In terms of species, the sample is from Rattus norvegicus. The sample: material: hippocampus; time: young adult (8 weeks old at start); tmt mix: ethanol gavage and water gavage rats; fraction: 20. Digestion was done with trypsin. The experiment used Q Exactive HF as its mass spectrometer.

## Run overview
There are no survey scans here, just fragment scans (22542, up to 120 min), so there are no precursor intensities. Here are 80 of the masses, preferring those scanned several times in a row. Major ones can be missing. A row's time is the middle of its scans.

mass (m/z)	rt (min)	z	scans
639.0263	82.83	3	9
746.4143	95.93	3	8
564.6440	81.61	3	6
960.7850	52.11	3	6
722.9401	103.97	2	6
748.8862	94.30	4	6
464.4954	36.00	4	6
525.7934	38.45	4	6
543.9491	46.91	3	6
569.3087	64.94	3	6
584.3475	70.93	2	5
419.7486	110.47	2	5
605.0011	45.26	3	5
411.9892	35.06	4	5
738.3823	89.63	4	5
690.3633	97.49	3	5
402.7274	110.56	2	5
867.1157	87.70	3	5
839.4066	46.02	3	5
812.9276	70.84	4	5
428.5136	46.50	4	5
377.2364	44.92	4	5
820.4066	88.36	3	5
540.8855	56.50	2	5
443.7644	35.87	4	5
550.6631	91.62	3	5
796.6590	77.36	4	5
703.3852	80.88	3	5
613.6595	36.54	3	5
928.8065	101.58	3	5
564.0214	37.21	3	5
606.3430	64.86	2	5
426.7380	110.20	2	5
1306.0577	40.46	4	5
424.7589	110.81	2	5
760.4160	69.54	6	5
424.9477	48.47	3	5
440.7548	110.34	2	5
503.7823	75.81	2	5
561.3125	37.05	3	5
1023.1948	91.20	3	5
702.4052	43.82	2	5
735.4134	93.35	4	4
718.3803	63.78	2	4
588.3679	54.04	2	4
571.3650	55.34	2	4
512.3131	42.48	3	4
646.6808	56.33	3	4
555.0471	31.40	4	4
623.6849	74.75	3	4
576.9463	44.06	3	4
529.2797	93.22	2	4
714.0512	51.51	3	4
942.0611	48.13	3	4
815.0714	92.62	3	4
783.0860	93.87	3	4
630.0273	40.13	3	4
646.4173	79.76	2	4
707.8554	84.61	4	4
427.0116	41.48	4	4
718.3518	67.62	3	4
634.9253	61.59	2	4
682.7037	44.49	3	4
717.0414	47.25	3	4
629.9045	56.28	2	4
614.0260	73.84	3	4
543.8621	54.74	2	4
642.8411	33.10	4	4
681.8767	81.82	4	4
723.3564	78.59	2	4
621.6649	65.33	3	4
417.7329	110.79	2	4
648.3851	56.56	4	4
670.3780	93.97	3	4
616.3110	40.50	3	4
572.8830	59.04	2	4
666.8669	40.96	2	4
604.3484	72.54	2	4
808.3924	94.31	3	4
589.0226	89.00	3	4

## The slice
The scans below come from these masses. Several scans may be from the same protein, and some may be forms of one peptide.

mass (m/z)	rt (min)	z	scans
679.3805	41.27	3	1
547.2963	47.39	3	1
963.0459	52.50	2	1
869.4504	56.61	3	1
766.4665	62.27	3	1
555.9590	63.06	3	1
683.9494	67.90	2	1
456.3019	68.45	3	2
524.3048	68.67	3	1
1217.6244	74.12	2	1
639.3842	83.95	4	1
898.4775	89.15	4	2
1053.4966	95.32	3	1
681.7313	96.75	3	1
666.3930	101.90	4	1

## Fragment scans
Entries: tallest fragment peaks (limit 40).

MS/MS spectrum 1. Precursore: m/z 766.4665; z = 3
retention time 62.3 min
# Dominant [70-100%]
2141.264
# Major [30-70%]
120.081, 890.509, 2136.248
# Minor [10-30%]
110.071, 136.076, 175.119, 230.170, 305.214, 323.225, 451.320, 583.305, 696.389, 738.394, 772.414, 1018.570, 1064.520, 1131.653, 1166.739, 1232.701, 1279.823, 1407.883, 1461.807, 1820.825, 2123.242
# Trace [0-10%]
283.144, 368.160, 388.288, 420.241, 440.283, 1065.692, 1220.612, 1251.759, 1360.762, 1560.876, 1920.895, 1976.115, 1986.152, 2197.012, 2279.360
Matches:
1. [TMTpro]-K[TMTpro]VTQTLQPTLYQIR, probability 99%
Source protein: Protein flightless-1 homolog (Flii, Q5RKI5)
Assignments:
m/z 136.076: Y immonium
m/z 175.119: y1
m/z 305.214: cleaved tag
m/z 890.509: y7
m/z 1018.570: y8
m/z 1065.692: b4
m/z 1131.653: y9
m/z 1166.739: b5
m/z 1232.701: y10
m/z 1279.823: b6
m/z 1360.762: y11
m/z 1407.883: b7
m/z 1461.807: y12
m/z 1560.876: y13

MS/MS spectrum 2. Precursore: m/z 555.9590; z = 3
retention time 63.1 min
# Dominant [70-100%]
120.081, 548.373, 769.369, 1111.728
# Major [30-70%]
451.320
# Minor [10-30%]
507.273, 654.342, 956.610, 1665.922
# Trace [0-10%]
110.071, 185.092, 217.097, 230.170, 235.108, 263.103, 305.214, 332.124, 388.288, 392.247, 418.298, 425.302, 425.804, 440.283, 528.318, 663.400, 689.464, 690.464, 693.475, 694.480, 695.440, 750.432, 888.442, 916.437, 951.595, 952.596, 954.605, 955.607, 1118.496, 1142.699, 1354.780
Matches:
1. [TMTpro]-SDFDFSDPK[TMTpro], probability 99%
Source protein: Vacuolar protein sorting 13 homolog A (Vps13a, A0A8I5ZVN0)
Assignments:
m/z 120.081: F immonium
m/z 217.097: int FS-H2O
m/z 235.108: int FS
m/z 263.103: int DF
m/z 305.214: cleaved tag
m/z 392.247: b1
m/z 451.320: y1
m/z 507.273: b2
m/z 548.373: y2
m/z 654.342: b3
m/z 663.400: y3
m/z 750.432: y4
m/z 769.369: b4
m/z 888.442: a5
m/z 916.437: b5
m/z 1118.496: b7

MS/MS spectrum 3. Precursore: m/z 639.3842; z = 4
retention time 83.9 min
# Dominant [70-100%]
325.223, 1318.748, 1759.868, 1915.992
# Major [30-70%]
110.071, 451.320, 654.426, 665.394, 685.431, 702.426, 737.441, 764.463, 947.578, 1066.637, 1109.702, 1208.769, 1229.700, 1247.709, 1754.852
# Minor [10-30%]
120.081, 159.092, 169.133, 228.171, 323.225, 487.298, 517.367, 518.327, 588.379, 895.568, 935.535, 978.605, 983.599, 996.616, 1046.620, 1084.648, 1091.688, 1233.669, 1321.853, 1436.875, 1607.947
Matches:
1. [TMTpro]-LVHLQTLVLN[Deamidated]GNPLLHAQLR, probability 75%
2. [TMTpro]-LVHLQTLVLNGN[Deamidated]PLLHAQLR, probability 20%
Source protein: Protein flightless-1 homolog (Flii, Q5RKI5)
Assignments for the leading candidate:
m/z 110.071: H immonium
m/z 487.298: y4
m/z 517.367: b2
m/z 654.426: b3
m/z 737.441: y6
m/z 895.568: b5
m/z 947.578: y8
m/z 978.605: b6-H2O
m/z 996.616: b6
m/z 1091.688: b7-H2O
m/z 1109.702: b7
m/z 1208.769: b8
m/z 1233.669: y11
m/z 1321.853: b9
m/z 1436.875: b10
m/z 1607.947: b12

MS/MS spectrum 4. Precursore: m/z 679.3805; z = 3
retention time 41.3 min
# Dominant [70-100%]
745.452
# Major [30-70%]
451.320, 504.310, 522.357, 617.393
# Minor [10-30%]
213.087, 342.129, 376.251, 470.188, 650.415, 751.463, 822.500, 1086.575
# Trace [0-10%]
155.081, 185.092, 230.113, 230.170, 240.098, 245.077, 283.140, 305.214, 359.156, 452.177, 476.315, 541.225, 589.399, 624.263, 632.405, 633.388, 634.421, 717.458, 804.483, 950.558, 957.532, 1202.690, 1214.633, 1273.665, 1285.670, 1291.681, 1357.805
Matches:
1. [TMTpro]-AQIQPDEQATQAK[TMTpro], probability 99%
Source protein: A-kinase anchor protein 5 (Akap5, P24587)
Assignments:
m/z 185.092: int PD-CO
m/z 213.087: int PD
m/z 230.113: int TQ
m/z 245.077: int DE
m/z 305.214: cleaved tag
m/z 342.129: int PDE
m/z 376.251: b1
m/z 451.320: y1
m/z 470.188: int QPDE
m/z 476.315: a2
m/z 504.310: b2
m/z 522.357: y2
m/z 541.225: int PDEQA
m/z 589.399: a3
m/z 617.393: b3
m/z 632.405: y3-H2O
m/z 633.388: y3-NH3
m/z 650.415: y3
m/z 717.458: a4
m/z 745.452: b4
m/z 751.463: y4
m/z 804.483: y5-H2O
m/z 822.500: y5
m/z 950.558: y6
m/z 957.532: b6
m/z 1086.575: b7
m/z 1214.633: b8
m/z 1273.665: y9-H2O
m/z 1285.670: b9
m/z 1291.681: y9

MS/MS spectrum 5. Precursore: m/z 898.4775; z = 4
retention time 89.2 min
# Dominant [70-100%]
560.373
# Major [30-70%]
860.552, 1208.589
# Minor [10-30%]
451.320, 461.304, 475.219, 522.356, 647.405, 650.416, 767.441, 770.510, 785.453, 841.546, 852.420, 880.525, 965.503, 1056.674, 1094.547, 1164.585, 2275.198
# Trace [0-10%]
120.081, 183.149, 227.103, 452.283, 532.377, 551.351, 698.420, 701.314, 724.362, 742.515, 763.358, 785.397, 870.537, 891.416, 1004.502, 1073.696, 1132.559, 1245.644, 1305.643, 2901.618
Matches:
1. [TMTpro]-STC[Carbamidomethyl]AQLENPSVETLPEPTFEPVPIQAK[TMTpro], probability 90%
Source protein: Angiotensinogen (Agt, P01015)
Assignments:
m/z 120.081: F immonium
m/z 451.320: y1
m/z 475.219: int EPTF
m/z 522.356: y2
m/z 650.416: y3
m/z 701.314: int PEPTFE
m/z 724.362: b4
m/z 852.420: b5
m/z 860.552: y5
m/z 965.503: b6
m/z 1056.674: y7
m/z 1094.547: b7
m/z 1208.589: b8
m/z 1305.643: b9
Probably mixed in: [TMTpro]-TLQWDTDPSVLQLQSDSELGR, charge 3, m/z 898.13; its peaks: b3 647.405, y7 763.358, y8 891.416, y9 1004.502, y10 1132.559, b7 1164.585, y11 1245.644

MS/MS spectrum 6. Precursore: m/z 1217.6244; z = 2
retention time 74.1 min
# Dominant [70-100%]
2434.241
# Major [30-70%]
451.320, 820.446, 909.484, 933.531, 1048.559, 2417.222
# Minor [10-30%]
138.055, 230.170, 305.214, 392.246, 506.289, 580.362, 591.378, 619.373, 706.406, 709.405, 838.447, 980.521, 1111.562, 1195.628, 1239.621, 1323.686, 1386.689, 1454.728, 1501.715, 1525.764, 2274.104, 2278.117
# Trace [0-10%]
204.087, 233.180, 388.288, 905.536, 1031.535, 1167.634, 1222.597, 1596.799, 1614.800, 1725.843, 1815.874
Matches:
1. [TMTpro]-SNLSNIDFQMAAEEEK[TMTpro], probability 99%
Source protein: Adenylosuccinate lyase (Adsl, A6HSY1)
Assignments:
m/z 305.214: cleaved tag
m/z 392.246: b1
m/z 451.320: y1
m/z 506.289: b2
m/z 580.362: y2
m/z 591.378: a3
m/z 619.373: b3
m/z 706.406: b4
m/z 709.405: y3
m/z 820.446: b5
m/z 838.447: y4
m/z 905.536: a6
m/z 909.484: y5
m/z 933.531: b6
m/z 980.521: y6
m/z 1031.535: b7-NH3
m/z 1048.559: b7
m/z 1111.562: y7
m/z 1167.634: a8
m/z 1195.628: b8
m/z 1222.597: y8-NH3
m/z 1239.621: y8
m/z 1323.686: b9
m/z 1386.689: y9
m/z 1454.728: b10
m/z 1501.715: y10
m/z 1525.764: b11
m/z 1596.799: b12
m/z 1614.800: y11
m/z 1725.843: b13
m/z 1815.874: y13
m/z 2434.241: parent

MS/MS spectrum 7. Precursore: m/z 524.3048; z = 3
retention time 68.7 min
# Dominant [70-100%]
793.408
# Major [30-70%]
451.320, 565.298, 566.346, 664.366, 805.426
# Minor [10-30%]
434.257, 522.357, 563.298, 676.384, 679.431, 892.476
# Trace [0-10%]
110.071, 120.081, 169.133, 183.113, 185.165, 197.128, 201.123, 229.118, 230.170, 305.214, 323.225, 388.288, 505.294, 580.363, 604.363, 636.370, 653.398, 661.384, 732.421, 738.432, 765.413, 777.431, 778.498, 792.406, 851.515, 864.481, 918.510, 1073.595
Matches:
1. [TMTpro]-EMVEVLDK[TMTpro], probability 99%
Source protein: G protein-coupled receptor 155 (Predicted), isoform CRA_a (Gpr155, A6HM90)
Assignments:
m/z 201.123: int VE-CO
m/z 229.118: int VE
m/z 305.214: cleaved tag
m/z 434.257: b1
m/z 451.320: y1
m/z 565.298: b2
m/z 566.346: y2
m/z 636.370: a3
m/z 664.366: b3
m/z 679.431: y3
m/z 765.413: a4
m/z 778.498: y4
m/z 793.408: b4
m/z 864.481: a5
m/z 892.476: b5

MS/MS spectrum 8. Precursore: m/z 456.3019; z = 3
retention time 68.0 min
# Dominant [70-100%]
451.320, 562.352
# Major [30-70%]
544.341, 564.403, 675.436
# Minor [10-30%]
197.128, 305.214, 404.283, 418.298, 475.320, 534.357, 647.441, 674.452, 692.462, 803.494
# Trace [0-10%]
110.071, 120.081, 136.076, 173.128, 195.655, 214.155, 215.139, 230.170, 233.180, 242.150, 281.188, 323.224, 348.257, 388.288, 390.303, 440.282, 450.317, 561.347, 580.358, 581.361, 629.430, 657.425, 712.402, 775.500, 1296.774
Matches:
1. [TMTpro]-IGSLQLK[TMTpro], probability 99%
Source protein: Vacuolar protein sorting 13 homolog A (Vps13a, A0A8I5ZVN0)
Assignments:
m/z 214.155: int LQ-CO
m/z 242.150: int LQ
m/z 305.214: cleaved tag
m/z 390.303: a1
m/z 418.298: b1
m/z 451.320: y1
m/z 475.320: b2
m/z 534.357: a3
m/z 544.341: b3-H2O
m/z 562.352: b3
m/z 564.403: y2
m/z 647.441: a4
m/z 657.425: b4-H2O
m/z 674.452: y3-H2O
m/z 675.436: b4
m/z 692.462: y3
m/z 775.500: a5
m/z 803.494: b5

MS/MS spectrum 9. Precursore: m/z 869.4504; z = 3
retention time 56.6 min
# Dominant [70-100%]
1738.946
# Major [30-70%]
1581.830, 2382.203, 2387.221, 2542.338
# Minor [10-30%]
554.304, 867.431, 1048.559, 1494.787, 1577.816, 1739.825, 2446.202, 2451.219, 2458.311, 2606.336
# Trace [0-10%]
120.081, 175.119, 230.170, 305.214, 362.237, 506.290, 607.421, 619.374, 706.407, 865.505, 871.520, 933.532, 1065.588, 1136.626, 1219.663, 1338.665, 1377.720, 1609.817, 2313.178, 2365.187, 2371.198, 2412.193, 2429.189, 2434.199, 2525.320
Relative to scan 6, this peptide measures about 172.10 Da heavier. Shared peaks include scan 6's b2, b3, b4, b6 and b7.
Matches:
1. [TMTpro]-SNLSNIDFQM[Oxidation]AAEEEK[TMTpro]R, probability 90%
Source protein: Adenylosuccinate lyase (Adsl, A6HSY1)
Assignments:
m/z 120.081: F immonium
m/z 175.119: y1
m/z 305.214: cleaved tag
m/z 506.290: b2
m/z 607.421: y2
m/z 619.374: b3
m/z 706.407: b4
m/z 865.505: y4
m/z 933.532: b6
m/z 1048.559: b7
m/z 1065.588: y6
m/z 1136.626: y7
m/z 1219.663: y8-CH4SO
m/z 1494.787: y10-CH4SO
m/z 1609.817: y11-CH4SO
m/z 2606.336: parent

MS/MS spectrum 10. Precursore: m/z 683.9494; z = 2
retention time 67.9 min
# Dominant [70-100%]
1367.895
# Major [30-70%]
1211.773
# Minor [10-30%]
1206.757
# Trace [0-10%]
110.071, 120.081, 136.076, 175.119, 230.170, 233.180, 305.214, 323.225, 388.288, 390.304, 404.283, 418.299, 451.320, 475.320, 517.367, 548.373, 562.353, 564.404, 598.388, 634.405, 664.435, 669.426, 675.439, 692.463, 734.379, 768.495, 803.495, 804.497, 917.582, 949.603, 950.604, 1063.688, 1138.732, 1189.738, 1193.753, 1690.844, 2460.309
Same neutral mass as scan 8, in a different charge state and at about the same time. Recurring here: scan 8's b1, b2, b3, b4, b5, y1, y2 and y3.
Matches:
1. [TMTpro]-IGSLQLK[TMTpro], probability 90%
Source protein: Vacuolar protein sorting 13 homolog A (Vps13a, A0A8I5ZVN0)
Assignments:
m/z 305.214: cleaved tag
m/z 390.304: a1
m/z 418.299: b1
m/z 451.320: y1
m/z 475.320: b2
m/z 562.353: b3
m/z 564.404: y2
m/z 675.439: b4
m/z 692.463: y3
m/z 803.495: b5
m/z 949.603: y6

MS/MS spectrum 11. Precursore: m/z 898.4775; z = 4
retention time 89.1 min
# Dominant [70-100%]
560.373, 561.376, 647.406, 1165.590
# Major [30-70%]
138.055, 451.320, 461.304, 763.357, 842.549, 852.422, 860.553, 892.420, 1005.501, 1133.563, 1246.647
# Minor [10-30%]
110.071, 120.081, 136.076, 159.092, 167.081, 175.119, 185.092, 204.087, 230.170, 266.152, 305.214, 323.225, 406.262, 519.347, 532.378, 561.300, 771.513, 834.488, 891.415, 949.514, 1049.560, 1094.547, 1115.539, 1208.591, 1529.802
The same precursor as scan 5 and at about the same time. Shared peaks include that scan's b5, b7, b8, y1 and y5.
Matches:
1. [TMTpro]-STC[Carbamidomethyl]AQLENPSVETLPEPTFEPVPIQAK[TMTpro], probability 60%
2. none of these, probability 40%
Source protein: Angiotensinogen (Agt, P01015), if the peptide is right
Assignments:
m/z 120.081: F immonium
m/z 305.214: cleaved tag
m/z 451.320: y1
m/z 852.422: b5
m/z 860.553: y5
m/z 1094.547: b7
m/z 1208.591: b8
Probably mixed in: [TMTpro]-TLQWDTDPSVLQLQSDSELGR, charge 3, m/z 898.13; its peaks: y1 175.119, b2 519.347, y5 561.300, b3 647.406, y7 763.357, y8 891.415, b6 1049.560

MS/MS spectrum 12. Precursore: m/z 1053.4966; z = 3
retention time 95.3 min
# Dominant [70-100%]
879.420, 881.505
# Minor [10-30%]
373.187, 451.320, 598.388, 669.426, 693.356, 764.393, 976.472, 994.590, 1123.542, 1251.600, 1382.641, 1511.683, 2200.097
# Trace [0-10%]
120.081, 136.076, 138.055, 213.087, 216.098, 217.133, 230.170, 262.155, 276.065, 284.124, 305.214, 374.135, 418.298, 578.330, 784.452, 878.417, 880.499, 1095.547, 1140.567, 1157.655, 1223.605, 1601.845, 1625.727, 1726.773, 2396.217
Matches:
1. [TMTpro]-IC[Carbamidomethyl]DADPFQMENTDC[Carbamidomethyl]YLPDAFK[TMTpro], probability 99%
Source protein: Adhesion G protein-coupled receptor L2 (Adgrl2, O88923)
Assignments:
m/z 120.081: F immonium
m/z 136.076: Y immonium
m/z 213.087: int DP
m/z 216.098: int NT
m/z 276.065: int C[Carbamidomethyl]D
m/z 284.124: int ADP
m/z 305.214: cleaved tag
m/z 373.187: int PFQ
m/z 418.298: b1
m/z 451.320: y1
m/z 578.330: b2
m/z 598.388: y2
m/z 669.426: y3
m/z 693.356: b3
m/z 764.393: b4
m/z 784.452: y4
m/z 879.420: b5
m/z 881.505: y5
m/z 976.472: b6
m/z 994.590: y6
m/z 1095.547: a7
m/z 1123.542: b7
m/z 1157.655: y7
m/z 1223.605: a8
m/z 1251.600: b8
m/z 1382.641: b9
m/z 1511.683: b10
m/z 1625.727: b11
m/z 1726.773: b12

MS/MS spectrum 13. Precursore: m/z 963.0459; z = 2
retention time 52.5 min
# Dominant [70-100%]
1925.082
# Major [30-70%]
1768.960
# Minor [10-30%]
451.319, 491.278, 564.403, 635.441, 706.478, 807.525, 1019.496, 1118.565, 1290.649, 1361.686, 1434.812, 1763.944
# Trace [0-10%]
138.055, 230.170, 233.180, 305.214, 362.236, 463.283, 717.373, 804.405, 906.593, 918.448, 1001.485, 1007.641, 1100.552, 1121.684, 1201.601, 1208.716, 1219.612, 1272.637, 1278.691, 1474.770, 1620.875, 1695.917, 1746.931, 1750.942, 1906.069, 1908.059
Matches:
1. [TMTpro]-GEPESNTVTAAIK[TMTpro], probability 99%
Source protein: Vacuolar protein sorting 13 homolog A (Vps13a, A0A8I5ZVN0)
Assignments:
m/z 305.214: cleaved tag
m/z 362.236: b1
m/z 451.319: y1
m/z 463.283: a2
m/z 491.278: b2
m/z 564.403: y2
m/z 635.441: y3
m/z 706.478: y4
m/z 717.373: b4
m/z 804.405: b5
m/z 807.525: y5
m/z 906.593: y6
m/z 918.448: b6
m/z 1001.485: b7-H2O
m/z 1007.641: y7
m/z 1019.496: b7
m/z 1100.552: b8-H2O
m/z 1118.565: b8
m/z 1121.684: y8
m/z 1201.601: b9-H2O
m/z 1208.716: y9
m/z 1219.612: b9
m/z 1272.637: b10-H2O
m/z 1290.649: b10
m/z 1361.686: b11
m/z 1434.812: y11
m/z 1474.770: b12
m/z 1925.082: parent

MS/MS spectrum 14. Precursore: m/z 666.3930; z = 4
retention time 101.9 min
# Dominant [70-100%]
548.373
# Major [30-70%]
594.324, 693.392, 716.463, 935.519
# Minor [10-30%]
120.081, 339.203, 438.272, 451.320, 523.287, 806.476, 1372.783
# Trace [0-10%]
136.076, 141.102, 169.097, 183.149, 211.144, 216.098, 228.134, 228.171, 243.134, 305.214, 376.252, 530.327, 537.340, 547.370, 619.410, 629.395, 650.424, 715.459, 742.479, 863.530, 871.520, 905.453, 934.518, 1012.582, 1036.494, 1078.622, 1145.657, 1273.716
Matches:
1. [TMTpro]-AM[Oxidation]AVLEPLQVVITNFPAPK[TMTpro], probability 99%
Source protein: Glutamine--tRNA ligase (Qars1, Q66H61)
Assignments:
m/z 120.081: F immonium
m/z 141.102: int PA-CO
m/z 169.097: int PA
m/z 183.149: int PL-CO
m/z 211.144: int PL
m/z 216.098: int TN
m/z 228.134: int QV
m/z 243.134: int LE
m/z 305.214: cleaved tag
m/z 339.203: int PLQ
m/z 376.252: b1
m/z 438.272: int PLQV
m/z 451.320: y1
m/z 523.287: b2
m/z 530.327: b3-CH4SO
m/z 537.340: int PLQVV
m/z 548.373: y2
m/z 594.324: b3
m/z 619.410: y3
m/z 629.395: b4-CH4SO
m/z 650.424: int PLQVVI
m/z 693.392: b4
m/z 716.463: y4
m/z 742.479: b5-CH4SO
m/z 806.476: b5
m/z 863.530: y5
m/z 871.520: b6-CH4SO
m/z 935.519: b6
m/z 1078.622: y7
m/z 1145.657: b8
m/z 1273.716: b9
m/z 1372.783: b10

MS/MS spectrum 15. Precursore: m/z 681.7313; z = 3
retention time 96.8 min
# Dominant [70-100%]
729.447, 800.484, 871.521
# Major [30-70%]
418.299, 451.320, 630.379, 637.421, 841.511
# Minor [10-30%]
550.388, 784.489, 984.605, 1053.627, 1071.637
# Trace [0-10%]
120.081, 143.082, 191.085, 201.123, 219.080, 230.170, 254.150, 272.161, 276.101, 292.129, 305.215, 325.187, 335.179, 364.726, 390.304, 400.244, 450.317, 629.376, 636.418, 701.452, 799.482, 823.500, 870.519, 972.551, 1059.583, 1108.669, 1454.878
Matches:
1. [TMTpro]-IPDVAALSMGFSVK[TMTpro], probability 99%
Source protein: Renin receptor (Atp6ap2, Q6AXS4)
Assignments:
m/z 120.081: F immonium
m/z 143.082: int AA
m/z 191.085: int SM-CO
m/z 201.123: int LS
m/z 219.080: int SM
m/z 254.150: int ALS-H2O
m/z 272.161: int ALS
m/z 276.101: int SMG
m/z 292.129: int GFS
m/z 305.215: cleaved tag
m/z 390.304: a1
m/z 418.299: b1
m/z 451.320: y1
m/z 550.388: y2
m/z 630.379: b3
m/z 637.421: y3
m/z 701.452: a4
m/z 729.447: b4
m/z 784.489: y4
m/z 800.484: b5
m/z 823.500: y5-H2O
m/z 841.511: y5
m/z 871.521: b6
m/z 972.551: y6
m/z 984.605: b7
m/z 1053.627: b8-H2O
m/z 1059.583: y7
m/z 1071.637: b8

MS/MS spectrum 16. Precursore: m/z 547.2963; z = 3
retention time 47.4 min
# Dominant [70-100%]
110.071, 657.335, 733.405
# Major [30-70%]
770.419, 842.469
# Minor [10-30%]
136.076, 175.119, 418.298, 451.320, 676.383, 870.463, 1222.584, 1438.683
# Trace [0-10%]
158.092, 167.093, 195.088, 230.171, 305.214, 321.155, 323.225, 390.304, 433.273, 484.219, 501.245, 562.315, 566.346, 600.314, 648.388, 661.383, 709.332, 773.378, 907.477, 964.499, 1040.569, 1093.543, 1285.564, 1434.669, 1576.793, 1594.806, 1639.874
Matches:
1. [TMTpro]-IEEGHIGVYYR, probability 99%
Source protein: Erlin-2 (Erlin2, B5DEH2)
Assignments:
m/z 110.071: H immonium
m/z 136.076: Y immonium
m/z 158.092: y1-NH3
m/z 167.093: int GH-CO
m/z 175.119: y1
m/z 195.088: int GH
m/z 305.214: cleaved tag
m/z 321.155: y2-NH3
m/z 390.304: a1
m/z 418.298: b1
m/z 484.219: y3-NH3
m/z 501.245: y3
m/z 600.314: y4
m/z 648.388: a3
m/z 657.335: y5
m/z 676.383: b3
m/z 733.405: b4
m/z 770.419: y6
m/z 842.469: a5
m/z 870.463: b5
m/z 907.477: y7
m/z 964.499: y8
m/z 1040.569: b7
m/z 1093.543: y9
m/z 1222.584: y10
m/z 1639.874: parent

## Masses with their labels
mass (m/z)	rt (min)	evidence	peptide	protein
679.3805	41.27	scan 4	[TMTpro]-AQIQPDEQATQAK[TMTpro]	Akap5
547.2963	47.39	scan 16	[TMTpro]-IEEGHIGVYYR	Erlin2
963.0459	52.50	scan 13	[TMTpro]-GEPESNTVTAAIK[TMTpro]	Vps13a
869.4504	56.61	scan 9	[TMTpro]-SNLSNIDFQM[Oxidation]AAEEEK[TMTpro]R	Adsl
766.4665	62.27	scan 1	[TMTpro]-K[TMTpro]VTQTLQPTLYQIR	Flii
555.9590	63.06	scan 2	[TMTpro]-SDFDFSDPK[TMTpro]	Vps13a
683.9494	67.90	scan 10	[TMTpro]-IGSLQLK[TMTpro]	Vps13a
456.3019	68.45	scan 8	[TMTpro]-IGSLQLK[TMTpro]	Vps13a
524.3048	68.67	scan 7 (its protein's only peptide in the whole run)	[TMTpro]-EMVEVLDK[TMTpro]	Gpr155 (rests on one peptide)
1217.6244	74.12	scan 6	[TMTpro]-SNLSNIDFQMAAEEEK[TMTpro]	Adsl
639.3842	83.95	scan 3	[TMTpro]-LVHLQTLVLN[Deamidated]GNPLLHAQLR (site uncertain)	Flii
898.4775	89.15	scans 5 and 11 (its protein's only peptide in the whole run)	[TMTpro]-STC[Carbamidomethyl]AQLENPSVETLPEPTFEPVPIQAK[TMTpro]	Agt (rests on one peptide)
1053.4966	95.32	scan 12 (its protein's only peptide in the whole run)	[TMTpro]-IC[Carbamidomethyl]DADPFQMENTDC[Carbamidomethyl]YLPDAFK[TMTpro]	Adgrl2 (rests on one peptide)
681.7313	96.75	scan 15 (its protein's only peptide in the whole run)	[TMTpro]-IPDVAALSMGFSVK[TMTpro]	Atp6ap2 (rests on one peptide)
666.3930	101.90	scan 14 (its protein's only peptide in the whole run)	[TMTpro]-AM[Oxidation]AVLEPLQVVITNFPAPK[TMTpro]	Qars1 (rests on one peptide)

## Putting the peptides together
- Scans 1 and 3: 2 peptides of Protein flightless-1 homolog (Flii, Q5RKI5). These scans cover residues 173-192 and 1048-1061 of its 1270 residues.
- Scans 2, 8, 10 and 13: 3 peptides of Vacuolar protein sorting 13 homolog A (Vps13a, A0A8I5ZVN0). These scans cover residues 62-68, 268-276 and 1582-1594 of its 3456 residues.
- Scans 6 and 9: 2 peptides of Adenylosuccinate lyase (Adsl, A6HSY1). These scans cover residues 67-83 of its 484 residues.